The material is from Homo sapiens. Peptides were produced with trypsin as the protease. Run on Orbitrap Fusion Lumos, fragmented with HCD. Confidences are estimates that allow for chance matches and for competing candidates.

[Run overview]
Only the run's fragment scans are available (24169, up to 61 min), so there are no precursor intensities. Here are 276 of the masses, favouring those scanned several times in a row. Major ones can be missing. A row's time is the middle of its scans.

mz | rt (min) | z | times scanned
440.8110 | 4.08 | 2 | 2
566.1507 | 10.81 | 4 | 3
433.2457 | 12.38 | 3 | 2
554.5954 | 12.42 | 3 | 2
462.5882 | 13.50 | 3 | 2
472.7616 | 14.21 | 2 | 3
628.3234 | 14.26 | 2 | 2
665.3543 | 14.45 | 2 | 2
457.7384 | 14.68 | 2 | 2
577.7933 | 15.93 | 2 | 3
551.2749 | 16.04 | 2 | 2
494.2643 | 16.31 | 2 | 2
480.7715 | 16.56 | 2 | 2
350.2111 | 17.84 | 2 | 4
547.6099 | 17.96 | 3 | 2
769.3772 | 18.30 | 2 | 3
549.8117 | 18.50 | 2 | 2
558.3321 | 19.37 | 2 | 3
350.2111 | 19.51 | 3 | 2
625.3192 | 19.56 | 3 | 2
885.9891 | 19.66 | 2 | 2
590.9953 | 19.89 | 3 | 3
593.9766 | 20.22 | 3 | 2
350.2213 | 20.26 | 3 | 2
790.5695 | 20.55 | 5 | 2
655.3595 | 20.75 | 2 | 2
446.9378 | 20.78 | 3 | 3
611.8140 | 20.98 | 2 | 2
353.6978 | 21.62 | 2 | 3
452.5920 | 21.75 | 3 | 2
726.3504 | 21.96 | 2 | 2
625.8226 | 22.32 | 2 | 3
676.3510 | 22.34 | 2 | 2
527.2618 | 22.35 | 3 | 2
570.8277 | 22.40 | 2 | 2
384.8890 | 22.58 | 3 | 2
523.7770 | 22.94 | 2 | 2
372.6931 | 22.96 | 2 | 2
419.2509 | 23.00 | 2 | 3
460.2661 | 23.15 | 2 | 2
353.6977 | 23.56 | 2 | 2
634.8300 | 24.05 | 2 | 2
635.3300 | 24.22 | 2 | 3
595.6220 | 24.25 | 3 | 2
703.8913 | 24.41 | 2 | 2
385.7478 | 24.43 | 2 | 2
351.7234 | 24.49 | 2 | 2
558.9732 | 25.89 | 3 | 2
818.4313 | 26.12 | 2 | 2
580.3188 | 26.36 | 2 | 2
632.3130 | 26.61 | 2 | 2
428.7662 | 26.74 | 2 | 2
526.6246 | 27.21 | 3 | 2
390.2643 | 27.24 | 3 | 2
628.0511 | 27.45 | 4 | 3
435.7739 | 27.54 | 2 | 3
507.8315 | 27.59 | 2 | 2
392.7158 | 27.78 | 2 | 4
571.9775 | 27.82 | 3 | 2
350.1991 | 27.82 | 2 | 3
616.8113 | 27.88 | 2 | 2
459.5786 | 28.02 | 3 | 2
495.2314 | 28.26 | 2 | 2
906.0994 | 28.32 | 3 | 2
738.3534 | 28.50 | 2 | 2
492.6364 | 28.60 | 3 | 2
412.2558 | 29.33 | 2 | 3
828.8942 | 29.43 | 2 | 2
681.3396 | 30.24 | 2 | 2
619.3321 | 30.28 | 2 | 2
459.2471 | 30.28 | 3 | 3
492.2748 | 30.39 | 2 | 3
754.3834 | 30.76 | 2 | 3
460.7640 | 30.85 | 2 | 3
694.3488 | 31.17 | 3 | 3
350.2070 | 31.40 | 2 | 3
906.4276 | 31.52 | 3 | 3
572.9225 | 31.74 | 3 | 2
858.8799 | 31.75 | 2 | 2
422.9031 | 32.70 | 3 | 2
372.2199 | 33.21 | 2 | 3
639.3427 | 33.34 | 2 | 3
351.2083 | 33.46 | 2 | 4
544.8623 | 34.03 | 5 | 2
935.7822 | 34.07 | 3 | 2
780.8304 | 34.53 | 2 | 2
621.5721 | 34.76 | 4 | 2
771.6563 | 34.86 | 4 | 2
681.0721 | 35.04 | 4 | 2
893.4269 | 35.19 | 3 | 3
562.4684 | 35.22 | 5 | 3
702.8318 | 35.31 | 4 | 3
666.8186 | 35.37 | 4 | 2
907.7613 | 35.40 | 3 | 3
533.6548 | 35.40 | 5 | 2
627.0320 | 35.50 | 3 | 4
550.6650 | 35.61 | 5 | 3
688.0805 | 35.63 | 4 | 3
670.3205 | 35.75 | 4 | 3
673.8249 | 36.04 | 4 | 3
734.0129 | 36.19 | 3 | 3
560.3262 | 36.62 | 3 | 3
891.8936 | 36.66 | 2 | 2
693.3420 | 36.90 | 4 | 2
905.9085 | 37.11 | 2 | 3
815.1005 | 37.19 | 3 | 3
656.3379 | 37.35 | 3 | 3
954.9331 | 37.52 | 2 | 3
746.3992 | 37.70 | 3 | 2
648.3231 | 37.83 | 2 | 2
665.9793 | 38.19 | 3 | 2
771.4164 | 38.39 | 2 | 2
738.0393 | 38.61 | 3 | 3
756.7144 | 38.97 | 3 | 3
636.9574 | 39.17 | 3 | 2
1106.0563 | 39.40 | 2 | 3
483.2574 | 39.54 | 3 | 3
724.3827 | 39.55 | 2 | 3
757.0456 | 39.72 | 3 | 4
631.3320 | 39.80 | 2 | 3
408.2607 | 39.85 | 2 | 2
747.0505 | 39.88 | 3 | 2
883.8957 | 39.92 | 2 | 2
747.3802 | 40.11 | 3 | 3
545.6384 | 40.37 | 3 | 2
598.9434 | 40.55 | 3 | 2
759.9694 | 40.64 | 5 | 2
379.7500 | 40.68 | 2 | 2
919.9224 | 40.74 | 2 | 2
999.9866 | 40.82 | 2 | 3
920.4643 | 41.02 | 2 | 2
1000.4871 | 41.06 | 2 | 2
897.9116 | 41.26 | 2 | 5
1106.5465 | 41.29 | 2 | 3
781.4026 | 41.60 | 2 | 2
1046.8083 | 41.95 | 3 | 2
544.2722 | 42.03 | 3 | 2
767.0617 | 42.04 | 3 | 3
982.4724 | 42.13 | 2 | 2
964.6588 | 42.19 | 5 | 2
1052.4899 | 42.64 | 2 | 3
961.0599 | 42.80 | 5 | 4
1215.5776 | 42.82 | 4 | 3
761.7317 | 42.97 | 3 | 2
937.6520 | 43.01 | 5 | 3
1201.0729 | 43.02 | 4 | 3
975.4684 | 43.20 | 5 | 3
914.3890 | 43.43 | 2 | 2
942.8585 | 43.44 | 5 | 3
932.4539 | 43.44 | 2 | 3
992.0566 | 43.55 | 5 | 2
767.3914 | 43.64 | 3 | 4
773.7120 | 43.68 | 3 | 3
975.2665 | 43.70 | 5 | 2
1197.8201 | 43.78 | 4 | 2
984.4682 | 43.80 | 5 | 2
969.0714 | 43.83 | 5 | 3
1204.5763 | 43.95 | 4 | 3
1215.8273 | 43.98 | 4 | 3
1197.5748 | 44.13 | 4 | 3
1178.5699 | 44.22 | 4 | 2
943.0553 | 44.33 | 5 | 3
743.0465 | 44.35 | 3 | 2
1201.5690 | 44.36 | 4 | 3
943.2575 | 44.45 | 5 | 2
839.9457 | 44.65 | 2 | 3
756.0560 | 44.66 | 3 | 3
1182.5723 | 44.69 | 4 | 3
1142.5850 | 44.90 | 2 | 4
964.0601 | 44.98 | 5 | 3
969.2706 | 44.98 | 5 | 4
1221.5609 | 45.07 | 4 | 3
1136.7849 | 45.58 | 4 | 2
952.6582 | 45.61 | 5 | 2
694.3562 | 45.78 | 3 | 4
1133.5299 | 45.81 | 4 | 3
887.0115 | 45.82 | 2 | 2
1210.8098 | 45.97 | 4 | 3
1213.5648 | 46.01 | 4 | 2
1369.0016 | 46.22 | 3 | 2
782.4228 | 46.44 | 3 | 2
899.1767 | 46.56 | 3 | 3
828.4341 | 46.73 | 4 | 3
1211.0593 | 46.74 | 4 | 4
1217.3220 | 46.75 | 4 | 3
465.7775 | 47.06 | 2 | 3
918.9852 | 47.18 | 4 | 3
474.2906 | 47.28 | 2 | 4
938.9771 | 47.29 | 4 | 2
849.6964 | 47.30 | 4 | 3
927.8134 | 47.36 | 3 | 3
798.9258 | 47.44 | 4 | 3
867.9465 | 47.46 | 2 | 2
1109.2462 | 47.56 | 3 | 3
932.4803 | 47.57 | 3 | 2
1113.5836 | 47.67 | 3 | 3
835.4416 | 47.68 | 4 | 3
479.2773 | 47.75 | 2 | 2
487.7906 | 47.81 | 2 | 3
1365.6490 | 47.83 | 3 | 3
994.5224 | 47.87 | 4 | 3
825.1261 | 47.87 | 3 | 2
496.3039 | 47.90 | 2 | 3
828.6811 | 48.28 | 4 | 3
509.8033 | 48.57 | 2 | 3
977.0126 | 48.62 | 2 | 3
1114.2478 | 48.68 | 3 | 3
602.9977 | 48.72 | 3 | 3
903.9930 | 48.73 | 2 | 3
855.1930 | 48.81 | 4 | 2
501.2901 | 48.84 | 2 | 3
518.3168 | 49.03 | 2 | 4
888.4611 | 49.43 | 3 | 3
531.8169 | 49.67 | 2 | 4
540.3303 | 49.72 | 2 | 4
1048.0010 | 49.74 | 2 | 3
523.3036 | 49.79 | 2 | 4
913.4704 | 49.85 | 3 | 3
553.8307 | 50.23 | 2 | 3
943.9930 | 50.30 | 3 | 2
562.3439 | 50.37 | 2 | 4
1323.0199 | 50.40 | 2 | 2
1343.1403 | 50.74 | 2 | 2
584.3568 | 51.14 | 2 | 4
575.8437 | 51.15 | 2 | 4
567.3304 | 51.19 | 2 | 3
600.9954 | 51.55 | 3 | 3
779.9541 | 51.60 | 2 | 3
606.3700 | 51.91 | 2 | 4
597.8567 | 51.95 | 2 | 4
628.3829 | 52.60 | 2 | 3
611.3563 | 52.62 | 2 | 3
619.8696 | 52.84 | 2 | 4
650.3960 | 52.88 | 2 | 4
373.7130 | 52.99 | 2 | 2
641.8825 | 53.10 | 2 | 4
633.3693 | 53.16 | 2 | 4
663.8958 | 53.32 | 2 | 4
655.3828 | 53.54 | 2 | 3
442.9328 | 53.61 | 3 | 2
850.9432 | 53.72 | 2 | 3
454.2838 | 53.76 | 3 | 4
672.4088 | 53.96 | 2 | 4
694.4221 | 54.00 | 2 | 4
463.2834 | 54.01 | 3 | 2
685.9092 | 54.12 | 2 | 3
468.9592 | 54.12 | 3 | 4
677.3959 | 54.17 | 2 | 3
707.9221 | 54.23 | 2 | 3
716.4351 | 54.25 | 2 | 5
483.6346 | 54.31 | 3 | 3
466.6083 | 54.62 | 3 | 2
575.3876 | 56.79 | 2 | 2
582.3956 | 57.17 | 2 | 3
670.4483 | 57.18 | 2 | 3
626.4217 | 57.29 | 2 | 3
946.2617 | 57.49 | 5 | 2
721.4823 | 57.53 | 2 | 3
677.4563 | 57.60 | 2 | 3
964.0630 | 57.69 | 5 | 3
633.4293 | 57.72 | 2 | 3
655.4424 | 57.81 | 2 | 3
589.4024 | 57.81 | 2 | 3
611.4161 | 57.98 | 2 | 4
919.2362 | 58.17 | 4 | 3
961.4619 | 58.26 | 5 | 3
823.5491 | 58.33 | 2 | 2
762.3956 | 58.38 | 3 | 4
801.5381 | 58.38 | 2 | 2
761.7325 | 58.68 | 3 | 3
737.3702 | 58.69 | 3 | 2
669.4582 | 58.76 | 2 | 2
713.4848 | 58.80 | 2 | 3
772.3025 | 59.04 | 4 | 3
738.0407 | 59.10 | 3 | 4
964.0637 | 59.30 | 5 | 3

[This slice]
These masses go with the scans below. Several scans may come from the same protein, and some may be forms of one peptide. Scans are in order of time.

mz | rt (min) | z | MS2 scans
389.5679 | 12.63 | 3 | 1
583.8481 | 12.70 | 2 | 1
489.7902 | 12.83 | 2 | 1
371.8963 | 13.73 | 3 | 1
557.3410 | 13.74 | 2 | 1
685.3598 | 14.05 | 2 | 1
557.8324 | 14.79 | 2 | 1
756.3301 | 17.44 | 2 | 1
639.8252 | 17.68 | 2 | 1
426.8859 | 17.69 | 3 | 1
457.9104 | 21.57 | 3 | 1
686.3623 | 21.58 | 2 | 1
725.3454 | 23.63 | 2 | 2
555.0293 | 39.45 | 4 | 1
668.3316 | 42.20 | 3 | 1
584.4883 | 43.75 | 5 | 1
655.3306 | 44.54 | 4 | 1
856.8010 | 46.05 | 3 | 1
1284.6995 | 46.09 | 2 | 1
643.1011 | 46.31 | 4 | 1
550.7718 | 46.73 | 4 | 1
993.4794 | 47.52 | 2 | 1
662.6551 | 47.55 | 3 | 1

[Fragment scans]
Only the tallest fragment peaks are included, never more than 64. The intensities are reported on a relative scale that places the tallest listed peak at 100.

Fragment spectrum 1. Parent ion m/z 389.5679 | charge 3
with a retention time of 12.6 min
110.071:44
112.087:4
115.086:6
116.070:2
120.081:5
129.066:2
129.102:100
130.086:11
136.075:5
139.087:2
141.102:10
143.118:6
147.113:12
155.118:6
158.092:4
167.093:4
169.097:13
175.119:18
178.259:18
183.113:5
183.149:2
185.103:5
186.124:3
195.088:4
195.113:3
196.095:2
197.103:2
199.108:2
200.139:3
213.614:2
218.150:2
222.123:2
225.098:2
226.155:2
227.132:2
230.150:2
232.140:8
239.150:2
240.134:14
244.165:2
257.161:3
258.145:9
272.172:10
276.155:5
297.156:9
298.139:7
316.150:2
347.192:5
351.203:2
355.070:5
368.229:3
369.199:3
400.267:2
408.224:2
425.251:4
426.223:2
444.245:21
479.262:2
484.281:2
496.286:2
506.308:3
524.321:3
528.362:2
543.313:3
Putative peptide: KAPAQKVPAQ[Deamidated]K [98%]
Source protein: Large ribosomal subunit protein eL14 (RPL14, P50914)
Identified fragments:
m/z 129.102: y1-H2O
m/z 130.086: y1-NH3
m/z 147.113: y1
m/z 183.113: b2-NH3
m/z 200.139: b2
m/z 240.134: b5-NH3++
m/z 258.145: y2-H2O
m/z 276.155: y2
m/z 347.192: y3
m/z 351.203: b4-NH3
m/z 368.229: b4
m/z 444.245: y4
m/z 479.262: b5-NH3
m/z 484.281: y9++
m/z 496.286: b5
m/z 543.313: y5

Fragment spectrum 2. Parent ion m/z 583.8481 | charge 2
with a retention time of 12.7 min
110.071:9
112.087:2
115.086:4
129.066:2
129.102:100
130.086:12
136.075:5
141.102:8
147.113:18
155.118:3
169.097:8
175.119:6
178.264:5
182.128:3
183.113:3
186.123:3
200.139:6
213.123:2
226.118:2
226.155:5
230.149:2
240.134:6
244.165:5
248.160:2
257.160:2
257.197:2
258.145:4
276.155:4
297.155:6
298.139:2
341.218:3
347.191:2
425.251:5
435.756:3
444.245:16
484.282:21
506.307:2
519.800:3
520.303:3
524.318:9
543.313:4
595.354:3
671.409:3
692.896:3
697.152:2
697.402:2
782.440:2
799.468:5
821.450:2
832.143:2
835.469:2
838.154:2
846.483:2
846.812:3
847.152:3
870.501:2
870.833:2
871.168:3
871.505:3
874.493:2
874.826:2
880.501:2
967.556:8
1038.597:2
The same neutral mass as scan 1, in a different charge state and at about the same time. Shared peaks include that scan's b2, y1, y2, y3, y4, y5 and y9++.
Putative peptide: KAPAQKVPAQ[Deamidated]K [99%]
Source protein: Large ribosomal subunit protein eL14 (RPL14, P50914)
Identified fragments:
m/z 129.102: y1-H2O
m/z 130.086: y1-NH3
m/z 147.113: y1
m/z 182.128: b2-H2O
m/z 183.113: b2-NH3
m/z 200.139: b2
m/z 240.134: b5-NH3++
m/z 258.145: y2-H2O
m/z 276.155: y2
m/z 297.155: int. PAQ
m/z 298.139: int. PAQ[Deamidated]
m/z 347.191: y3
m/z 425.251: int. PAQK
m/z 435.756: y8++
m/z 444.245: y4
m/z 484.282: y9++
m/z 519.800: y10++
m/z 520.303: y10++ isotope
m/z 524.318: int. PAQKV
m/z 543.313: y5
m/z 671.409: y6
m/z 782.440: y7-NH3
m/z 799.468: y7
m/z 870.501: y8
m/z 967.556: y9
m/z 1038.597: y10

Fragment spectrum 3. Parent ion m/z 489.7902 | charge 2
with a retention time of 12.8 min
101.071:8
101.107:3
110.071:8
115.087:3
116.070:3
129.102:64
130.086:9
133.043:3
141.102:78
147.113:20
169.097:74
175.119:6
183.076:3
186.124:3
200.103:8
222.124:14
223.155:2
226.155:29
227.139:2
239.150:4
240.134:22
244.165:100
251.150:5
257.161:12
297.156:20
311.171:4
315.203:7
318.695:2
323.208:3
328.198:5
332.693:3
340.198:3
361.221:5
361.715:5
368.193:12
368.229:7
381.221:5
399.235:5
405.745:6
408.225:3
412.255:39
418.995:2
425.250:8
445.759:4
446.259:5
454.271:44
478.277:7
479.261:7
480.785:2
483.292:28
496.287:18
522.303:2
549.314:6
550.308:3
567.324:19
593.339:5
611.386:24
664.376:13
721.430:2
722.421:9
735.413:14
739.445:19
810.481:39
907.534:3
Putative peptide: APAQKAPAPK [99%]
Source protein: Large ribosomal subunit protein eL14 (RPL14, P50914)
Identified fragments:
m/z 101.071: Imm-Q
m/z 101.107: Imm-K
m/z 129.102: y1-H2O
m/z 130.086: y1-NH3
m/z 141.102: a2
m/z 147.113: y1
m/z 169.097: b2
m/z 200.103: int. AQ
m/z 222.124: b3-H2O
m/z 226.155: y2-H2O
m/z 227.139: y2-NH3
m/z 240.134: b3
m/z 244.165: y2
m/z 257.161: int. QK
m/z 297.156: int. PAQ
m/z 315.203: y3
m/z 328.198: int. AQK
m/z 332.693: b7++
m/z 340.198: a4
m/z 361.715: y7-NH3++
m/z 368.193: b4
m/z 368.229: int. KAPA
m/z 399.235: int. AQKA
m/z 405.745: y8++
m/z 408.225: b9-NH3++
m/z 412.255: y4
m/z 425.250: int. PAQK
m/z 445.759: y9-NH3++
m/z 454.271: y9++
m/z 478.277: b5-H2O
m/z 479.261: b5-NH3
m/z 480.785: precursor-H2O++
m/z 483.292: y5
m/z 496.287: b5
m/z 549.314: b6-H2O
m/z 567.324: b6
m/z 593.339: int. PAQKAP
m/z 611.386: y6
m/z 664.376: b7
m/z 722.421: y7-NH3
m/z 735.413: b8
m/z 739.445: y7
m/z 810.481: y8
m/z 907.534: y9

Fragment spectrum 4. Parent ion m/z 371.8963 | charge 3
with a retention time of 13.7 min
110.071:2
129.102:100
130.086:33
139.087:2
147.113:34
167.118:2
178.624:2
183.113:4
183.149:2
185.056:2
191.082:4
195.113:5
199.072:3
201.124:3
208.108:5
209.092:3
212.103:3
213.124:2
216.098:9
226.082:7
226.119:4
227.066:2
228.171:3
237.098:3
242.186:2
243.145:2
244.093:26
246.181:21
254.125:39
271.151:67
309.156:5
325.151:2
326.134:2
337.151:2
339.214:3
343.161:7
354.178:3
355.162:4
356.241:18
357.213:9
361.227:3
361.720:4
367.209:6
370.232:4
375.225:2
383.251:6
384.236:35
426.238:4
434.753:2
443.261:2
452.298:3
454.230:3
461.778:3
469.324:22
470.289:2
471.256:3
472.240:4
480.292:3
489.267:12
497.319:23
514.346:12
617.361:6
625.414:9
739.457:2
Putative peptide: NRIIKNEVK [99%]
Source protein: Large ribosomal subunit protein eL14 (RPL14, P50914)
Identified fragments:
m/z 129.102: y1-H2O
m/z 130.086: y1-NH3
m/z 147.113: y1
m/z 216.098: int. NE-CO
m/z 226.082: int. NE-H2O
m/z 228.171: y2-H2O
m/z 242.186: int. IK
m/z 243.145: int. KN
m/z 244.093: int. NE
m/z 246.181: y2
m/z 254.125: b2-NH3
m/z 271.151: b2
m/z 325.151: int. NEV-H2O
m/z 343.161: int. NEV
m/z 356.241: a3
m/z 357.213: y3-H2O
m/z 361.227: b6-H2O++
m/z 361.720: b6-NH3++
m/z 367.209: b3-NH3
m/z 370.232: b6++
m/z 375.225: y3
m/z 384.236: b3
m/z 426.238: b7-NH3++
m/z 434.753: b7++
m/z 469.324: a4
m/z 471.256: y4-H2O
m/z 472.240: y4-NH3
m/z 480.292: b4-NH3
m/z 489.267: y4
m/z 497.319: b4
m/z 617.361: y5
m/z 625.414: b5
m/z 739.457: b6

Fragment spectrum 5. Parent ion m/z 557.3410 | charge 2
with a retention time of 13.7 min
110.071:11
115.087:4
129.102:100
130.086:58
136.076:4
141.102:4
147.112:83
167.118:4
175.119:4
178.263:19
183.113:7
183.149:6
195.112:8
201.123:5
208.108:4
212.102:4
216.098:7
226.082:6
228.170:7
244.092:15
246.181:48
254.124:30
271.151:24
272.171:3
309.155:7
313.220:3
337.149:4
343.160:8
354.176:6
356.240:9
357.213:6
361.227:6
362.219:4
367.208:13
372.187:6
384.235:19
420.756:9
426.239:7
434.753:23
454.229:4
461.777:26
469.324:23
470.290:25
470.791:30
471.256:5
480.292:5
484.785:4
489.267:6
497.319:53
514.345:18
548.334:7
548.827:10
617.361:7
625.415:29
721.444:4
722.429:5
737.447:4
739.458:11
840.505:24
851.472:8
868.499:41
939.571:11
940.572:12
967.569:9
Same neutral mass as scan 4, in a different charge state and at about the same time. Recurring here: that scan's b4, b5, b6, b7++, y1, y2, y4 and y5.
Putative peptide: NRIIKNEVK [99%]
Source protein: Large ribosomal subunit protein eL14 (RPL14, P50914)
Identified fragments:
m/z 129.102: y1-H2O
m/z 130.086: y1-NH3
m/z 147.112: y1
m/z 216.098: int. NE-CO
m/z 226.082: int. NE-H2O
m/z 228.170: y2-H2O
m/z 244.092: int. NE
m/z 246.181: y2
m/z 254.124: b2-NH3
m/z 271.151: b2
m/z 343.160: int. NEV
m/z 354.176: int. KNE-H2O
m/z 356.240: a3
m/z 357.213: y3-H2O
m/z 361.227: b6-H2O++
m/z 367.208: b3-NH3
m/z 372.187: int. KNE
m/z 384.235: b3
m/z 426.239: b7-NH3++
m/z 434.753: b7++
m/z 469.324: a4
m/z 471.256: y4-H2O
m/z 480.292: b4-NH3
m/z 489.267: y4
m/z 497.319: b4
m/z 548.334: precursor-H2O++
m/z 548.827: precursor-NH3++
m/z 617.361: y5
m/z 625.415: b5
m/z 721.444: b6-H2O
m/z 722.429: b6-NH3
m/z 739.458: b6
m/z 840.505: a7
m/z 851.472: b7-NH3
m/z 868.499: b7
m/z 939.571: a8
m/z 940.572: a8 isotope
m/z 967.569: b8

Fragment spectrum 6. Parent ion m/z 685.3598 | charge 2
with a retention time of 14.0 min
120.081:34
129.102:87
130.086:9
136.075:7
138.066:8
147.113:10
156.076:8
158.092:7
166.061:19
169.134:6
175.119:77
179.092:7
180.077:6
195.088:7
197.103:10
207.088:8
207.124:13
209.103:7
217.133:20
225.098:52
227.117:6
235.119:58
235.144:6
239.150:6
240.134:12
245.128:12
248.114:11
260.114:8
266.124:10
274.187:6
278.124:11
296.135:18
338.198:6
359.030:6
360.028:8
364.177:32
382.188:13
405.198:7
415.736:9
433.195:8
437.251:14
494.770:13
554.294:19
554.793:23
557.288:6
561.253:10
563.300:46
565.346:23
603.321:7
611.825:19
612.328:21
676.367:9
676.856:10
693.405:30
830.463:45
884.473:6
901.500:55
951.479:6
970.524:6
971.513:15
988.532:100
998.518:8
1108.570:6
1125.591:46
Putative peptide: FPHSAHQKYVR [99%]
Source protein: Large ribosomal subunit protein eL14 (RPL14, P50914)
Identified fragments:
m/z 120.081: Imm-F
m/z 136.075: Imm-Y
m/z 158.092: y1-NH3
m/z 175.119: y1
m/z 197.103: int. HS-CO
m/z 207.088: int. HS-H2O
m/z 207.124: int. PH-CO
m/z 209.103: int. AH
m/z 217.133: a2
m/z 225.098: int. HS
m/z 227.117: b2-H2O
m/z 235.119: int. PH
m/z 245.128: b2
m/z 266.124: int. HQ
m/z 274.187: y2
m/z 278.124: int. HSA-H2O
m/z 296.135: int. HSA
m/z 364.177: b3-H2O
m/z 382.188: b3
m/z 415.736: y6++
m/z 433.195: int. HSAH
m/z 437.251: y3
m/z 494.770: y8++
m/z 554.294: y9-H2O++
m/z 554.793: y9-H2O++ isotope
m/z 563.300: y9++
m/z 565.346: y4
m/z 611.825: y10++
m/z 612.328: y10++ isotope
m/z 693.405: y5
m/z 830.463: y6
m/z 884.473: y7-NH3
m/z 901.500: y7
m/z 970.524: y8-H2O
m/z 971.513: y8-NH3
m/z 988.532: y8
m/z 1108.570: y9-NH3
m/z 1125.591: y9

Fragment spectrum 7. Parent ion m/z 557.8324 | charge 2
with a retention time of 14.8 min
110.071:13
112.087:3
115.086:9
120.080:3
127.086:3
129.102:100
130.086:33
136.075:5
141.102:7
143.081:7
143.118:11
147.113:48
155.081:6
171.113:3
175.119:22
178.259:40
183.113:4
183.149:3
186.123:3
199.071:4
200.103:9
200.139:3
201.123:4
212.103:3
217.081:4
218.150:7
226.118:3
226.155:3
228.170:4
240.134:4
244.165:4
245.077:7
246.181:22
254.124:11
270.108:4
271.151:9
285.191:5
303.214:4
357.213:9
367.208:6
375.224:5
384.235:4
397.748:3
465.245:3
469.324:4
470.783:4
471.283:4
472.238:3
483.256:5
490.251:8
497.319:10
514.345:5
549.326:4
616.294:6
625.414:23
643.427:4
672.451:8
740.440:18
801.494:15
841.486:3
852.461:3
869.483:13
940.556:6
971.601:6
Against scan 5, the neutral mass is about 0.98 Da heavier. Recurring here: scan 5's b2, b3, b4, b5, y1 and y2. Moved by the same mass: that scan's b6 to 740.440, b7 to 869.483, y4 to 490.251.
Putative peptide: NRIIKN[Deamidated]EVK [99%]
Source protein: Large ribosomal subunit protein eL14 (RPL14, P50914)
Identified fragments:
m/z 112.087: Imm-R-NH3
m/z 129.102: y1-H2O
m/z 130.086: y1-NH3
m/z 147.113: y1
m/z 228.170: y2-H2O
m/z 246.181: y2
m/z 254.124: b2-NH3
m/z 271.151: b2
m/z 357.213: y3-H2O
m/z 367.208: b3-NH3
m/z 375.224: y3
m/z 384.235: b3
m/z 469.324: a4
m/z 472.238: y4-H2O
m/z 490.251: y4
m/z 497.319: b4
m/z 625.414: b5
m/z 740.440: b6
m/z 841.486: a7
m/z 852.461: b7-NH3
m/z 869.483: b7

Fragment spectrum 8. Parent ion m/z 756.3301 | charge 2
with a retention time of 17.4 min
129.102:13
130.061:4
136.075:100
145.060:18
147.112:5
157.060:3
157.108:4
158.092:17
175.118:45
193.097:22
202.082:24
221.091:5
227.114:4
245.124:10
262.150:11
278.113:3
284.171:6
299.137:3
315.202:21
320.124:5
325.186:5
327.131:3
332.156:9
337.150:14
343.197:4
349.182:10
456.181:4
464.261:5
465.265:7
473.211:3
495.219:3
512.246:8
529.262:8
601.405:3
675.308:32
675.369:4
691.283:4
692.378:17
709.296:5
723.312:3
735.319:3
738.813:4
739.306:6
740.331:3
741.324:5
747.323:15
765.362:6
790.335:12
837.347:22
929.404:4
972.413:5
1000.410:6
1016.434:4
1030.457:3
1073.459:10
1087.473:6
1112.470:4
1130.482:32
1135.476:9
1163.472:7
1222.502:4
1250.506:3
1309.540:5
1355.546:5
Putative peptide: SGGYGGSRDYYSSR [99%]
Source protein: Cold-inducible RNA-binding protein (CIRBP, Q14011)
Identified fragments:
m/z 136.075: Imm-Y
m/z 145.060: b2
m/z 157.108: y1-H2O
m/z 158.092: y1-NH3
m/z 175.118: y1
m/z 193.097: int. GY-CO
m/z 202.082: b3
m/z 221.091: int. GY
m/z 245.124: y2-NH3
m/z 262.150: y2
m/z 278.113: int. GGY
m/z 299.137: int. YY-CO
m/z 327.131: int. YY
m/z 332.156: y3-NH3
m/z 349.182: y3
m/z 495.219: y4-NH3
m/z 512.246: y4
m/z 675.308: y5
m/z 747.323: precursor-H2O++
m/z 790.335: y6
m/z 837.347: b9
m/z 929.404: y7-NH3
m/z 972.413: a10
m/z 1000.410: b10
m/z 1016.434: y8-NH3
m/z 1073.459: y9-NH3
m/z 1130.482: y10-NH3
m/z 1135.476: a11
m/z 1163.472: b11
m/z 1222.502: a12
m/z 1250.506: b12

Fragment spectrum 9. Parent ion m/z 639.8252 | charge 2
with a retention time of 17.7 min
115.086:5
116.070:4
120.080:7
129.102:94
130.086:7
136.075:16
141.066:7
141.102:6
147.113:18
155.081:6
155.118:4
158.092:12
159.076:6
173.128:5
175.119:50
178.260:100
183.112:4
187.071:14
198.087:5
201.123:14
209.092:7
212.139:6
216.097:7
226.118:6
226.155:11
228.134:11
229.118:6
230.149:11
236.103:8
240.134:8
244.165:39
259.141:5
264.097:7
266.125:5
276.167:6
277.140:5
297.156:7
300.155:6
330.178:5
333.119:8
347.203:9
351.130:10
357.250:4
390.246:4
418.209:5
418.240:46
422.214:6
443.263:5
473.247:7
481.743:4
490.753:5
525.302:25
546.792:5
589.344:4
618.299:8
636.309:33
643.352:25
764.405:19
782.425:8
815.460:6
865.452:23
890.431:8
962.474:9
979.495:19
Putative peptide: ADINTKW[Dioxidation]AATR [90%]
Source protein: Large ribosomal subunit protein eL14 (RPL14, P50914)
Identified fragments:
m/z 158.092: y1-NH3
m/z 159.076: a2
m/z 175.119: y1
m/z 187.071: b2
m/z 259.141: y2-NH3
m/z 276.167: y2
m/z 300.155: b3
m/z 330.178: y3-NH3
m/z 347.203: y3
m/z 418.209: int. KW[Dioxidation]A
m/z 418.240: y4
m/z 546.792: y9++
m/z 618.299: y5-H2O
m/z 636.309: y5
m/z 764.405: y6
m/z 865.452: y7
m/z 962.474: y8-NH3
m/z 979.495: y8

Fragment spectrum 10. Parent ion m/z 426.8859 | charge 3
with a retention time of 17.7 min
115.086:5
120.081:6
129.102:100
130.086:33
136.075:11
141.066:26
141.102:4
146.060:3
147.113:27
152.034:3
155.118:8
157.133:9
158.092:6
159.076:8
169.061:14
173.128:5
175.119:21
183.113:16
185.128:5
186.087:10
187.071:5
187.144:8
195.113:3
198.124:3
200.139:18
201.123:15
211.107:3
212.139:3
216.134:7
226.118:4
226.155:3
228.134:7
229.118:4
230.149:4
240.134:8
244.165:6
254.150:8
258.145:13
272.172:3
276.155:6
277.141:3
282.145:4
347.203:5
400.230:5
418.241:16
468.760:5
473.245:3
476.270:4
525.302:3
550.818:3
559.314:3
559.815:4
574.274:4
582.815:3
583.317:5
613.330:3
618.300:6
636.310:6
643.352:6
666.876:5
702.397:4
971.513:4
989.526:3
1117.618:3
The same neutral mass as scan 9, in a different charge state and at about the same time. Shared peaks include scan 9's b2, y1, y3, y4 and y5.
Putative peptide: ADINTKW[Dioxidation]AATR [90%]
Source protein: Large ribosomal subunit protein eL14 (RPL14, P50914)
Identified fragments:
m/z 158.092: y1-NH3
m/z 159.076: a2
m/z 169.061: b2-H2O
m/z 175.119: y1
m/z 187.071: b2
m/z 282.145: b3-H2O
m/z 347.203: y3
m/z 400.230: y4-H2O
m/z 418.241: y4
m/z 618.300: y5-H2O
m/z 636.310: y5

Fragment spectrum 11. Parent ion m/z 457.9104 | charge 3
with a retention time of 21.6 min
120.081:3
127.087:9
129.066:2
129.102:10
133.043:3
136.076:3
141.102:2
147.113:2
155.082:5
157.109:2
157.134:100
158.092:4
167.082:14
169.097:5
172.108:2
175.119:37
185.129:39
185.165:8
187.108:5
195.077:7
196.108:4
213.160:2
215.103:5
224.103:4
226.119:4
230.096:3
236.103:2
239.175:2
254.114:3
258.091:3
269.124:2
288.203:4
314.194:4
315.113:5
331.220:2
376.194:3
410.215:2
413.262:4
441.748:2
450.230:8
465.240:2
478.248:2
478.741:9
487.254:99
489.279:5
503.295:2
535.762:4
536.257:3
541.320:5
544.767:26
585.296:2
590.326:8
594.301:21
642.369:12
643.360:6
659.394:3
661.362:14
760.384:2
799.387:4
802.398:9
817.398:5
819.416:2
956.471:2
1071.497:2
Putative peptide: ALVDGPC[Carbamidomethyl]TQVRR [99%]
Source protein: Large ribosomal subunit protein eL14 (RPL14, P50914)
Identified fragments:
m/z 127.087: int. GP-CO
m/z 133.043: Imm-C(cam)
m/z 155.082: int. GP
m/z 157.109: y1-H2O
m/z 157.134: a2
m/z 158.092: y1-NH3
m/z 175.119: y1
m/z 185.129: b2
m/z 185.165: int. LV-CO
m/z 187.108: int. VD-CO
m/z 213.160: int. LV
m/z 215.103: int. VD
m/z 230.096: int. PC[Carbamidomethyl]-CO
m/z 258.091: int. PC[Carbamidomethyl]
m/z 314.194: y2-NH3
m/z 315.113: int. GPC[Carbamidomethyl]
m/z 331.220: y2
m/z 410.215: y6++
m/z 413.262: y3-NH3
m/z 450.230: y7-NH3++
m/z 478.248: y8-H2O++
m/z 478.741: y8-NH3++
m/z 487.254: y8++
m/z 535.762: y9-H2O++
m/z 536.257: y9-NH3++
m/z 541.320: y4-NH3
m/z 544.767: y9++
m/z 585.296: y10-H2O++
m/z 594.301: y10++
m/z 642.369: y5-NH3
m/z 659.394: y5
m/z 802.398: y6-NH3
m/z 956.471: y8-NH3
m/z 1071.497: y9-NH3

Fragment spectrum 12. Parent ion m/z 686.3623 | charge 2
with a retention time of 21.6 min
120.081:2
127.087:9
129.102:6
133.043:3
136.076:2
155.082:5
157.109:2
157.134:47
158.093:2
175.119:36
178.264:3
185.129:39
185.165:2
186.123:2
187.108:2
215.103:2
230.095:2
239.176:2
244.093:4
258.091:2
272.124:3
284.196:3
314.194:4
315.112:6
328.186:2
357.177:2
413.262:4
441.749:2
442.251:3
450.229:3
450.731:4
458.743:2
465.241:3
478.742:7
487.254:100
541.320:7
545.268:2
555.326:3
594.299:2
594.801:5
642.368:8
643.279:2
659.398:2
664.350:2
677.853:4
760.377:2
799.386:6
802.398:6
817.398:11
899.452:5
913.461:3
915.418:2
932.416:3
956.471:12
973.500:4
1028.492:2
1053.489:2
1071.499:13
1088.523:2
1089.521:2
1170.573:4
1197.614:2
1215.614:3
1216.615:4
Same neutral mass as scan 11, at another charge and at about the same time. Recurring here: that scan's b2, y1, y5, y8++ and y10++.
Putative peptide: ALVDGPC[Carbamidomethyl]TQVRR [99%]
Source protein: Large ribosomal subunit protein eL14 (RPL14, P50914)
Identified fragments:
m/z 127.087: int. GP-CO
m/z 133.043: Imm-C(cam)
m/z 155.082: int. GP
m/z 157.109: y1-H2O
m/z 157.134: a2
m/z 158.093: y1-NH3
m/z 175.119: y1
m/z 185.129: b2
m/z 187.108: int. VD-CO
m/z 215.103: int. VD
m/z 230.095: int. PC[Carbamidomethyl]-CO
m/z 258.091: int. PC[Carbamidomethyl]
m/z 272.124: int. VDG
m/z 284.196: b3
m/z 314.194: y2-NH3
m/z 315.112: int. GPC[Carbamidomethyl]
m/z 328.186: int. LVD
m/z 413.262: y3-NH3
m/z 450.229: y7-NH3++
m/z 458.743: y7++
m/z 478.742: y8-NH3++
m/z 487.254: y8++
m/z 541.320: y4-NH3
m/z 594.299: y10++
m/z 642.368: y5-NH3
m/z 659.398: y5
m/z 677.853: precursor-NH3++
m/z 802.398: y6-NH3
m/z 899.452: y7-NH3
m/z 956.471: y8-NH3
m/z 973.500: y8
m/z 1071.499: y9-NH3
m/z 1088.523: y9
m/z 1089.521: y9 isotope
m/z 1170.573: y10-NH3
m/z 1197.614: b11

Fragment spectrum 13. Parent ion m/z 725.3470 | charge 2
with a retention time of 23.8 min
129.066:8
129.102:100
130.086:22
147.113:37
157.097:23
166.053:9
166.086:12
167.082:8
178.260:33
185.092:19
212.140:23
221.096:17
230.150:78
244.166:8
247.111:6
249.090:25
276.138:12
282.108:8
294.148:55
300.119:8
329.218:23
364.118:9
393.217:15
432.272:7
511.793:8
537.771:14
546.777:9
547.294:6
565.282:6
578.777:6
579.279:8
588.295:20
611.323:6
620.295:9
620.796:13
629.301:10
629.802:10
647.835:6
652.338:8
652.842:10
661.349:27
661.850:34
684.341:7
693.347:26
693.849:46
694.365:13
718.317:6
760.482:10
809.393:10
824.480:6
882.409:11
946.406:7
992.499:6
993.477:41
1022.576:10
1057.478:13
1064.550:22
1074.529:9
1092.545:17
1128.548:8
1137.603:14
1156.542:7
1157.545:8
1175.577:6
Putative peptide: M[Oxidation]TDFDRFKVM[Oxidation]K [99%]
Source protein: Large ribosomal subunit protein eL14 (RPL14, P50914)
Identified fragments:
m/z 129.102: y1-H2O
m/z 130.086: y1-NH3
m/z 147.113: y1
m/z 185.092: b2-CH4SO
m/z 221.096: a2
m/z 230.150: y2-CH4SO
m/z 249.090: b2
m/z 276.138: y2-H2O
m/z 294.148: y2
m/z 300.119: b3-CH4SO
m/z 329.218: y3-CH4SO
m/z 364.118: b3
m/z 393.217: y3
m/z 578.777: b9++
m/z 579.279: b9++ isotope
m/z 693.347: precursor-CH4SO++
m/z 718.317: b6-CH4SO
m/z 760.482: y6-CH4SO
m/z 824.480: y6
m/z 993.477: b8-CH4SO
m/z 1022.576: y8-CH4SO
m/z 1057.478: b8
m/z 1092.545: b9-CH4SO
m/z 1128.548: a9
m/z 1137.603: y9-CH4SO
m/z 1156.542: b9
m/z 1157.545: b9 isotope

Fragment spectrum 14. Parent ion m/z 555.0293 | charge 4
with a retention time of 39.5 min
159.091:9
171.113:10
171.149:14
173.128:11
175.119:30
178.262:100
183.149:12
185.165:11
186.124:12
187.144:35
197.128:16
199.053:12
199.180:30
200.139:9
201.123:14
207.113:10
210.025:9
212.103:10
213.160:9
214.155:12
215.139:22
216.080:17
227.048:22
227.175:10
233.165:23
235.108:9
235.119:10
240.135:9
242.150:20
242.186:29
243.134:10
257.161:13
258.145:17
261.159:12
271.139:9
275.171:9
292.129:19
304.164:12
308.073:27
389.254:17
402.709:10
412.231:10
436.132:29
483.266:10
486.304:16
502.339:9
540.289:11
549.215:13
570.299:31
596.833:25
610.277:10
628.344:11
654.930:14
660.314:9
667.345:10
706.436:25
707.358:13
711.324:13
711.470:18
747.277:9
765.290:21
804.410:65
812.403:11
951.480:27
Putative peptide: C[Carbamidomethyl]M[Oxidation]QLTDFILKFPHSAHQK [99%]
Source protein: Large ribosomal subunit protein eL14 (RPL14, P50914)
Identified fragments:
m/z 257.161: y2-H2O
m/z 258.145: y2-NH3
m/z 275.171: y2
m/z 308.073: b2
m/z 389.254: int. LKF
m/z 402.709: y7++
m/z 412.231: y3
m/z 436.132: b3
m/z 483.266: y4
m/z 486.304: int. LKFP
m/z 502.339: int. FILK
m/z 540.289: y9++
m/z 549.215: b4
m/z 570.299: y5
m/z 596.833: y10++
m/z 707.358: y6
m/z 747.277: b6-H2O
m/z 765.290: b6
m/z 804.410: y7
m/z 951.480: y8

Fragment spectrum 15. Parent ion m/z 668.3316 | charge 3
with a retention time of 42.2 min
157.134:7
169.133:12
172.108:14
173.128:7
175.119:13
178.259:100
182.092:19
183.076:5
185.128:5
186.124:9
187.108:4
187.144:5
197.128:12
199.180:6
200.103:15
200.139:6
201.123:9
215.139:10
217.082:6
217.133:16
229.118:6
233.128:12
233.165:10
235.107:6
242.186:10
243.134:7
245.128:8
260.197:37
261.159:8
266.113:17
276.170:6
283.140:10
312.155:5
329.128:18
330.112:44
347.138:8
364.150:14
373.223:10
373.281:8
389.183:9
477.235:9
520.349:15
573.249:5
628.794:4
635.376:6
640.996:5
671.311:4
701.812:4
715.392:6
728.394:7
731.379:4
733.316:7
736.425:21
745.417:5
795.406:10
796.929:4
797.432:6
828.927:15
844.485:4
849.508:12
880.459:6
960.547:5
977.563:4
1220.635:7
Putative peptide: QAM[Oxidation]PFKC[Carbamidomethyl]M[Oxidation]QLTDFILK [99%]
Source protein: Large ribosomal subunit protein eL14 (RPL14, P50914)
Identified fragments:
m/z 172.108: a2
m/z 182.092: b2-H2O
m/z 183.076: b2-NH3
m/z 187.144: y3++
m/z 200.103: b2
m/z 242.186: y2-H2O
m/z 260.197: y2
m/z 283.140: b3-CH4SO
m/z 329.128: b3-H2O
m/z 330.112: b3-NH3
m/z 347.138: b3
m/z 364.150: int. TDF
m/z 373.223: int. PFK
m/z 373.281: y3
m/z 389.183: int. M[Oxidation]QL
m/z 477.235: int. LTDF
m/z 520.349: y4
m/z 573.249: b5-H2O
m/z 635.376: y5
m/z 733.316: b12-H2O++
m/z 736.425: y6
m/z 796.929: y13-CH4SO++
m/z 797.432: y13-CH4SO++ isotope
m/z 828.927: y13++
m/z 849.508: y7
m/z 960.547: y8-NH3
m/z 977.563: y8
m/z 1220.635: y10-CH4SO

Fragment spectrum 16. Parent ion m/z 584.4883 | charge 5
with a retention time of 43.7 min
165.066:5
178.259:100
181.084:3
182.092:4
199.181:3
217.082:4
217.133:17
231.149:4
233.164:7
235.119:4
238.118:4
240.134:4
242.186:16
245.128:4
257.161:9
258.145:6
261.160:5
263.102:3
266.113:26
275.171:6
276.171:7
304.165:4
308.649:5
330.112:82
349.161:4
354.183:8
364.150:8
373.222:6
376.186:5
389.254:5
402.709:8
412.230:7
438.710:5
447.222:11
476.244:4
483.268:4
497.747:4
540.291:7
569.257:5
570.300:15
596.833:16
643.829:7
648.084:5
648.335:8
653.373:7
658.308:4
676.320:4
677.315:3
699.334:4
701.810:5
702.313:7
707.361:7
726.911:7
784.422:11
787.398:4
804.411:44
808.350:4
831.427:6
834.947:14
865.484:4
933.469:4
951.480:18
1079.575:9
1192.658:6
Relative to scan 14, this peptide measures about 701.32 Da heavier. Shared peaks include scan 14's y4, y5, y6, y7, y7++, y8, y9++ and y10++.
Putative peptide: [Gln->pyro-Glu]-QAM[Oxidation]PFKC[Carbamidomethyl]M[Oxidation]QLTDFILKFPHSAHQK [99%]
Source protein: Large ribosomal subunit protein eL14 (RPL14, P50914)
Identified fragments:
m/z 165.066: b2-H2O
m/z 217.082: int. TD
m/z 217.133: int. PF-CO
m/z 233.164: int. FI-CO
m/z 235.119: int. PH
m/z 242.186: int. LK
m/z 245.128: int. PF
m/z 257.161: y2-H2O
m/z 258.145: y2-NH3
m/z 261.160: int. FI
m/z 263.102: int. DF
m/z 266.113: b3-CH4SO
m/z 275.171: y2
m/z 276.171: int. FK
m/z 330.112: b3
m/z 354.183: y6++
m/z 364.150: int. TDF
m/z 373.222: int. PFK
m/z 376.186: int. DFI
m/z 389.254: int. LKF
m/z 402.709: y7++
m/z 412.230: y3
m/z 476.244: y8++
m/z 483.268: y4
m/z 540.291: y9++
m/z 570.300: y5
m/z 596.833: y10++
m/z 653.373: y11++
m/z 658.308: int. PHSAHQ
m/z 707.361: y6
m/z 726.911: y12++
m/z 784.422: y13++
m/z 804.411: y7
m/z 808.350: int. PFKC[Carbamidomethyl]M[Oxidation]Q
m/z 831.427: y20+++
m/z 834.947: y14++
m/z 933.469: y8-H2O
m/z 951.480: y8
m/z 1079.575: y9
m/z 1192.658: y10

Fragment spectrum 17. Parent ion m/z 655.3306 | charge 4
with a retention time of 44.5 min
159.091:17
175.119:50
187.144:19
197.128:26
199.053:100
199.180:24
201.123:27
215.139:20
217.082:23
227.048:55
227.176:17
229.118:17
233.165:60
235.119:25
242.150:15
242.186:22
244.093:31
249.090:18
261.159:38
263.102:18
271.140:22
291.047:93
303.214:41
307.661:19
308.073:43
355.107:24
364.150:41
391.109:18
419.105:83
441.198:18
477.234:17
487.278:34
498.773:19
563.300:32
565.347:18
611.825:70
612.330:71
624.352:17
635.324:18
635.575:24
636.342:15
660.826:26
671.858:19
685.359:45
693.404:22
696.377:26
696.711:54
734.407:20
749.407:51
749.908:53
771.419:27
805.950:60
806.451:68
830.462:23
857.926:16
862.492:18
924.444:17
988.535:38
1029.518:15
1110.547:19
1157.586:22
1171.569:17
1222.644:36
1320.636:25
Against scan 6, this peptide measures about 1248.59 Da heavier. Shared peaks include that scan's y1, y4, y5, y6, y8, y9++ and y10++.
Putative peptide: C[Pyro-carbamidomethyl]M[Oxidation]QLTDFILKFPHSAHQKYVR [90%]
Source protein: Large ribosomal subunit protein eL14 (RPL14, P50914)
Identified fragments:
m/z 175.119: y1
m/z 227.048: b2-CH4SO
m/z 291.047: b2
m/z 355.107: b3-CH4SO
m/z 364.150: int. TDF
m/z 391.109: a3
m/z 419.105: b3
m/z 477.234: int. LTDF
m/z 563.300: y9++
m/z 565.347: y4
m/z 611.825: y10++
m/z 612.330: y10++ isotope
m/z 624.352: y15+++
m/z 685.359: y11++
m/z 693.404: y5
m/z 696.377: y17+++
m/z 696.711: y17+++ isotope
m/z 749.407: y12++
m/z 749.908: y12++ isotope
m/z 805.950: y13++
m/z 806.451: y13++ isotope
m/z 830.462: y6
m/z 862.492: y14++
m/z 988.535: y8
m/z 1222.644: y10

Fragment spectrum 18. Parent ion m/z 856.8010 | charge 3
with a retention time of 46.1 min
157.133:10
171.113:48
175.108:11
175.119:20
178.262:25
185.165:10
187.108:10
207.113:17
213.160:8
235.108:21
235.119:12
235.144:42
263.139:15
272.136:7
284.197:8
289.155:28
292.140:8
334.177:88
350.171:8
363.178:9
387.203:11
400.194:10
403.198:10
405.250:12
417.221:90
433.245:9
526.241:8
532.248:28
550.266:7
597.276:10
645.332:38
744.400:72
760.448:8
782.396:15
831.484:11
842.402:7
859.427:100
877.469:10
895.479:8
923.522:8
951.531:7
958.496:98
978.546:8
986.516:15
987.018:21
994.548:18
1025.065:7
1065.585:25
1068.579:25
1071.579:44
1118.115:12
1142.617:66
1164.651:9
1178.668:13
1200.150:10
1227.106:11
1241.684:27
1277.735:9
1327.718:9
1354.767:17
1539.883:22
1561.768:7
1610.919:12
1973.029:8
Putative peptide: VAYVSFGPHAGKLVAIVDVIDQNR [99%]
Source protein: Large ribosomal subunit protein eL14 (RPL14, P50914)
Identified fragments:
m/z 171.113: b2
m/z 175.119: y1
m/z 185.165: int. LV-CO
m/z 187.108: int. VS
m/z 207.113: int. AY-CO
m/z 213.160: int. LV
m/z 235.108: int. AY
m/z 235.119: int. PH
m/z 235.144: int. YV-CO
m/z 263.139: int. YV
m/z 272.136: y2-NH3
m/z 284.197: int. LVA
m/z 292.140: int. GPH
m/z 334.177: b3
m/z 350.171: int. YVS
m/z 363.178: int. GPHA
m/z 400.194: y3-NH3
m/z 405.250: a4
m/z 417.221: y3
m/z 433.245: b4
m/z 532.248: y4
m/z 645.332: y5
m/z 744.400: y6
m/z 842.402: y7-NH3
m/z 859.427: y7
m/z 951.531: y18++
m/z 1025.065: y19++
m/z 1068.579: y20++
m/z 1071.579: y9
m/z 1118.115: y21++
m/z 1142.617: y10
m/z 1241.684: y11
m/z 1327.718: b13
m/z 1354.767: y12
m/z 1539.883: y14
m/z 1610.919: b16

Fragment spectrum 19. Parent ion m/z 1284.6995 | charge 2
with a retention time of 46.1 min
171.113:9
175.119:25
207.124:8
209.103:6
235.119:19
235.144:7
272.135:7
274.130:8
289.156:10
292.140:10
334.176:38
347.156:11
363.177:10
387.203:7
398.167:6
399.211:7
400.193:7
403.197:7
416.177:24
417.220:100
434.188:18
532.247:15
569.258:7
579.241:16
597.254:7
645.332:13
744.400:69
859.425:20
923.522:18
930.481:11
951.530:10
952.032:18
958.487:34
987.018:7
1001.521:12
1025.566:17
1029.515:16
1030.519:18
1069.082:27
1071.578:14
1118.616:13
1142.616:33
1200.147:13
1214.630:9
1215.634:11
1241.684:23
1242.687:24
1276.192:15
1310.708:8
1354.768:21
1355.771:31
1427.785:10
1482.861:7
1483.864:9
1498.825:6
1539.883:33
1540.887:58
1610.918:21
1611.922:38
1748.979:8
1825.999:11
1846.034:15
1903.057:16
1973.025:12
The same neutral mass as scan 18, at another charge and at about the same time. Recurring here: that scan's y6, y7, y9, y10, y11, y12, y14 and y18++.
Putative peptide: VAYVSFGPHAGKLVAIVDVIDQNR [99%]
Source protein: Large ribosomal subunit protein eL14 (RPL14, P50914)
Identified fragments:
m/z 171.113: b2
m/z 175.119: y1
m/z 207.124: int. PH-CO
m/z 209.103: int. HA
m/z 235.119: int. PH
m/z 272.135: y2-NH3
m/z 292.140: int. GPH
m/z 334.176: b3
m/z 363.177: int. GPHA
m/z 399.211: y3-H2O
m/z 400.193: y3-NH3
m/z 417.220: y3
m/z 532.247: y4
m/z 645.332: y5
m/z 744.400: y6
m/z 859.425: y7
m/z 951.530: y18++
m/z 952.032: y18++ isotope
m/z 1001.521: a10
m/z 1029.515: b10
m/z 1030.519: b10 isotope
m/z 1071.578: y9
m/z 1142.616: y10
m/z 1214.630: b12
m/z 1215.634: b12 isotope
m/z 1241.684: y11
m/z 1242.687: y11 isotope
m/z 1276.192: precursor-NH3++
m/z 1354.768: y12
m/z 1355.771: y12 isotope
m/z 1482.861: y13
m/z 1483.864: y13 isotope
m/z 1539.883: y14
m/z 1540.887: y14 isotope
m/z 1610.918: b16
m/z 1611.922: b16 isotope

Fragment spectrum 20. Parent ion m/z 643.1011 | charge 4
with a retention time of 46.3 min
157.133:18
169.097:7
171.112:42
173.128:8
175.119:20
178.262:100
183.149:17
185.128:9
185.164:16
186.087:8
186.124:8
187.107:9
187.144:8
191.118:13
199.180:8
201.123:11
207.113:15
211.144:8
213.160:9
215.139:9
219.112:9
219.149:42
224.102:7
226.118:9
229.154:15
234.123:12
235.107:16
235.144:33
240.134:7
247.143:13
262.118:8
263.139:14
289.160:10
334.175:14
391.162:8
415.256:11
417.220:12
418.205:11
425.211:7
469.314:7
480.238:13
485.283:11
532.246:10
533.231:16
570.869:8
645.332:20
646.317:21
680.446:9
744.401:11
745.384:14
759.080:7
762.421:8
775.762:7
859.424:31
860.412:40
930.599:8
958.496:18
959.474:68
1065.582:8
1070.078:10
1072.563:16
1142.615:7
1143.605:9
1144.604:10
Against scan 19, the neutral mass is about 0.99 Da heavier. The peaks in common include that scan's b2, b3 and y1. Moved by the same mass: that scan's y3 to 418.205, y4 to 533.231, y5 to 646.317, y6 to 745.384, y7 to 860.412.
Putative peptide: VAYVSFGPHAGKLVAIVDVIDQ[Deamidated]NR [55%]; alternatively VAYVSFGPHAGKLVAIVDVIDQN[Deamidated]R [40%]
These differ only in where the modification sits.
Source protein: Large ribosomal subunit protein eL14 (RPL14, P50914)
Identified fragments (first sequence):
m/z 171.112: b2
m/z 175.119: y1
m/z 289.160: y2
m/z 334.175: b3
m/z 418.205: y3
m/z 480.238: y8++
m/z 533.231: y4
m/z 646.317: y5
m/z 745.384: y6
m/z 762.421: y14-NH3++
m/z 860.412: y7
m/z 959.474: y8
m/z 1072.563: y9
m/z 1143.605: y10
m/z 1144.604: y10 isotope

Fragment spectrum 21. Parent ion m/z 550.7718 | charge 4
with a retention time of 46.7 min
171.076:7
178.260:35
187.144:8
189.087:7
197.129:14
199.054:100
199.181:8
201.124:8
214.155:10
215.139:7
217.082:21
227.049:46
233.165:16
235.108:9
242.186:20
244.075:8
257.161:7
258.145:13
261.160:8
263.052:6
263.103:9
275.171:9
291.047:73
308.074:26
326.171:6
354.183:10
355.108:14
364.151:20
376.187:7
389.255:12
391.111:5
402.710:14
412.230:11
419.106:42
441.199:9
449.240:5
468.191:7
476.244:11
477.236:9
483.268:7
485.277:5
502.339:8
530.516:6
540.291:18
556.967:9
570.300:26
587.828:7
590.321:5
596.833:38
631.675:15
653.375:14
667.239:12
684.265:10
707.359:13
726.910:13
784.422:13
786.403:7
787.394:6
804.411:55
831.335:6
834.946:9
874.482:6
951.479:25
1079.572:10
Against scan 14, the neutral mass is about 17.03 Da lighter. Recurring here: that scan's y4, y5, y6, y7, y7++, y8, y9++ and y10++. Moved by the same mass: scan 14's b2 to 291.047, b3 to 419.106.
Putative peptide: C[Pyro-carbamidomethyl]M[Oxidation]QLTDFILKFPHSAHQK [90%]
Source protein: Large ribosomal subunit protein eL14 (RPL14, P50914)
Identified fragments:
m/z 187.144: int. LT-CO
m/z 189.087: int. TD-CO
m/z 197.129: int. LT-H2O
m/z 215.139: int. LT
m/z 217.082: int. TD
m/z 227.049: b2-CH4SO
m/z 233.165: int. FI-CO
m/z 235.108: int. DF-CO
m/z 242.186: int. LK
m/z 257.161: y2-H2O
m/z 258.145: y2-NH3
m/z 261.160: int. FI
m/z 263.052: a2
m/z 263.103: int. DF
m/z 275.171: y2
m/z 291.047: b2
m/z 354.183: y6++
m/z 355.108: b3-CH4SO
m/z 364.151: int. TDF
m/z 376.187: int. DFI
m/z 389.255: int. LKF
m/z 391.111: a3
m/z 402.710: y7++
m/z 412.230: y3
m/z 419.106: b3
m/z 468.191: b4-CH4SO
m/z 476.244: y8++
m/z 477.236: int. LTDF
m/z 483.268: y4
m/z 502.339: int. FILK
m/z 540.291: y9++
m/z 556.967: y14+++
m/z 570.300: y5
m/z 587.828: y10-H2O++
m/z 596.833: y10++
m/z 653.375: y11++
m/z 684.265: b6-CH4SO
m/z 707.359: y6
m/z 726.910: y12++
m/z 784.422: y13++
m/z 786.403: y7-H2O
m/z 804.411: y7
m/z 831.335: b7-CH4SO
m/z 834.946: y14++
m/z 951.479: y8
m/z 1079.572: y9

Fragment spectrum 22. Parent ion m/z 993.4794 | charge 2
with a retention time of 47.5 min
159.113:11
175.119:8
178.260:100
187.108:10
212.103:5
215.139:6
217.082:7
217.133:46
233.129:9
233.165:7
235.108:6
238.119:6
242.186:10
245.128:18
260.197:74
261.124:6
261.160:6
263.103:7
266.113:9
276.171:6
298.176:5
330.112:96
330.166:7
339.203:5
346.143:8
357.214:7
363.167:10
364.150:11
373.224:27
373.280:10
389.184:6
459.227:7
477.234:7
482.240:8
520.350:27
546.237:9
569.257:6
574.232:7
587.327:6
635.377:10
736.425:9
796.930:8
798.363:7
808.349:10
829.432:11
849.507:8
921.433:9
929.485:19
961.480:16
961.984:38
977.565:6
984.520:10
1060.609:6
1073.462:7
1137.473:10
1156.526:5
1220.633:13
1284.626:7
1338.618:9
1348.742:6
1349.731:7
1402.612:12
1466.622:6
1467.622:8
Compared with scan 15, the neutral mass is about 17.03 Da lighter. The peaks in common include scan 15's y2, y3, y4, y5, y6, y7 and y8. Moved by the same mass: that scan's b3 to 330.112.
Putative peptide: [Gln->pyro-Glu]-QAM[Oxidation]PFKC[Carbamidomethyl]M[Oxidation]QLTDFILK [99%]
Source protein: Large ribosomal subunit protein eL14 (RPL14, P50914)
Identified fragments:
m/z 242.186: y2-H2O
m/z 260.197: y2
m/z 266.113: b3-CH4SO
m/z 330.112: b3
m/z 330.166: int. LTD
m/z 363.167: b4-CH4SO
m/z 364.150: int. TDF
m/z 373.224: int. PFK
m/z 373.280: y3
m/z 389.184: int. M[Oxidation]QL
m/z 477.234: int. LTDF
m/z 520.350: y4
m/z 546.237: a5
m/z 574.232: b5
m/z 635.377: y5
m/z 736.425: y6
m/z 798.363: b7-CH4SO
m/z 808.349: int. PFKC[Carbamidomethyl]M[Oxidation]Q
m/z 849.507: y7
m/z 961.480: precursor-CH4SO++
m/z 977.565: y8
m/z 1060.609: y9-CH4SO
m/z 1220.633: y10-CH4SO
m/z 1284.626: y10
m/z 1402.612: b12-CH4SO
m/z 1466.622: b12
m/z 1467.622: b12 isotope

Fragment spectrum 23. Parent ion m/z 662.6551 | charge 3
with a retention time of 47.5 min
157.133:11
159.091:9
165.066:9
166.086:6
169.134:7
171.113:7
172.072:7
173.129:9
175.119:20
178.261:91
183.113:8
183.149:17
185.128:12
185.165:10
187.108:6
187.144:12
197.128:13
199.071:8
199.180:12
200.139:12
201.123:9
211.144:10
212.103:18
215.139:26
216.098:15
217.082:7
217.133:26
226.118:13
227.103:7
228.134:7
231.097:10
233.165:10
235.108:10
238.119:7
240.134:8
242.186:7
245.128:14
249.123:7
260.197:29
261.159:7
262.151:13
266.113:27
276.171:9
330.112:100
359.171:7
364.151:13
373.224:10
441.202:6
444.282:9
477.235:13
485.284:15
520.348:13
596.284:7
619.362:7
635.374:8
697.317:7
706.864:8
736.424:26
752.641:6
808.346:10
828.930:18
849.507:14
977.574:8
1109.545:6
Same neutral mass as scan 22, in a different charge state and at about the same time. Recurring here: scan 22's b3, y2, y4, y5, y6, y7 and y8.
Putative peptide: [Gln->pyro-Glu]-QAM[Oxidation]PFKC[Carbamidomethyl]M[Oxidation]QLTDFILK [99%]
Source protein: Large ribosomal subunit protein eL14 (RPL14, P50914)
Identified fragments:
m/z 165.066: b2-H2O
m/z 187.144: y3++
m/z 242.186: y2-H2O
m/z 260.197: y2
m/z 266.113: b3-CH4SO
m/z 330.112: b3
m/z 364.151: int. TDF
m/z 373.224: int. PFK
m/z 477.235: int. LTDF
m/z 520.348: y4
m/z 635.374: y5
m/z 706.864: y11++
m/z 736.424: y6
m/z 808.346: int. PFKC[Carbamidomethyl]M[Oxidation]Q
m/z 828.930: y13++
m/z 849.507: y7
m/z 977.574: y8

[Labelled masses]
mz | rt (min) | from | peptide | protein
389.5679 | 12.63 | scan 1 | KAPAQKVPAQ[Deamidated]K | RPL14
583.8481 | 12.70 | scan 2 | KAPAQKVPAQ[Deamidated]K | RPL14
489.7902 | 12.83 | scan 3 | APAQKAPAPK | RPL14
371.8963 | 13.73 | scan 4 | NRIIKNEVK | RPL14
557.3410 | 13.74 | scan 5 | NRIIKNEVK | RPL14
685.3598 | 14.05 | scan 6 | FPHSAHQKYVR | RPL14
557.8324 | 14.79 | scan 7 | NRIIKN[Deamidated]EVK | RPL14
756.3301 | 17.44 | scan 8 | SGGYGGSRDYYSSR | CIRBP
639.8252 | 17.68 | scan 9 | ADINTKW[Dioxidation]AATR | RPL14
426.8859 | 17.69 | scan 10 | ADINTKW[Dioxidation]AATR | RPL14
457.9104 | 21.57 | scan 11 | ALVDGPC[Carbamidomethyl]TQVRR | RPL14
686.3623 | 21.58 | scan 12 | ALVDGPC[Carbamidomethyl]TQVRR | RPL14
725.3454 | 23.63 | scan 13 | M[Oxidation]TDFDRFKVM[Oxidation]K | RPL14
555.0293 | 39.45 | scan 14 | C[Carbamidomethyl]M[Oxidation]QLTDFILKFPHSAHQK | RPL14
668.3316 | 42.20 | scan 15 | QAM[Oxidation]PFKC[Carbamidomethyl]M[Oxidation]QLTDFILK | RPL14
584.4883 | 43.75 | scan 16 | [Gln->pyro-Glu]-QAM[Oxidation]PFKC[Carbamidomethyl]M[Oxidation]QLTDFILKFPHSAHQK | RPL14
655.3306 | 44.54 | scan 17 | C[Pyro-carbamidomethyl]M[Oxidation]QLTDFILKFPHSAHQKYVR | RPL14
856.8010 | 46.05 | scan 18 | VAYVSFGPHAGKLVAIVDVIDQNR | RPL14
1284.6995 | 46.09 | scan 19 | VAYVSFGPHAGKLVAIVDVIDQNR | RPL14
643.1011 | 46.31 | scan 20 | VAYVSFGPHAGKLVAIVDVIDQ[Deamidated]NR (site uncertain) | RPL14
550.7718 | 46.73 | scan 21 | C[Pyro-carbamidomethyl]M[Oxidation]QLTDFILKFPHSAHQK | RPL14
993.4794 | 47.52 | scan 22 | [Gln->pyro-Glu]-QAM[Oxidation]PFKC[Carbamidomethyl]M[Oxidation]QLTDFILK | RPL14
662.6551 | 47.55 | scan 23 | [Gln->pyro-Glu]-QAM[Oxidation]PFKC[Carbamidomethyl]M[Oxidation]QLTDFILK | RPL14

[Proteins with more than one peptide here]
- Scans 1, 2, 3, 4, 5, 6, 7, 9, 10, 11, 12, 13, 14, 15, 16, 17, 18, 19, 20, 21, 22 and 23: 12 peptides of Large ribosomal subunit protein eL14 (RPL14, P50914). These scans cover residues 12-74, 80-90, 104-114, 120-128, 172-182 and 200-209 of its 215 residues.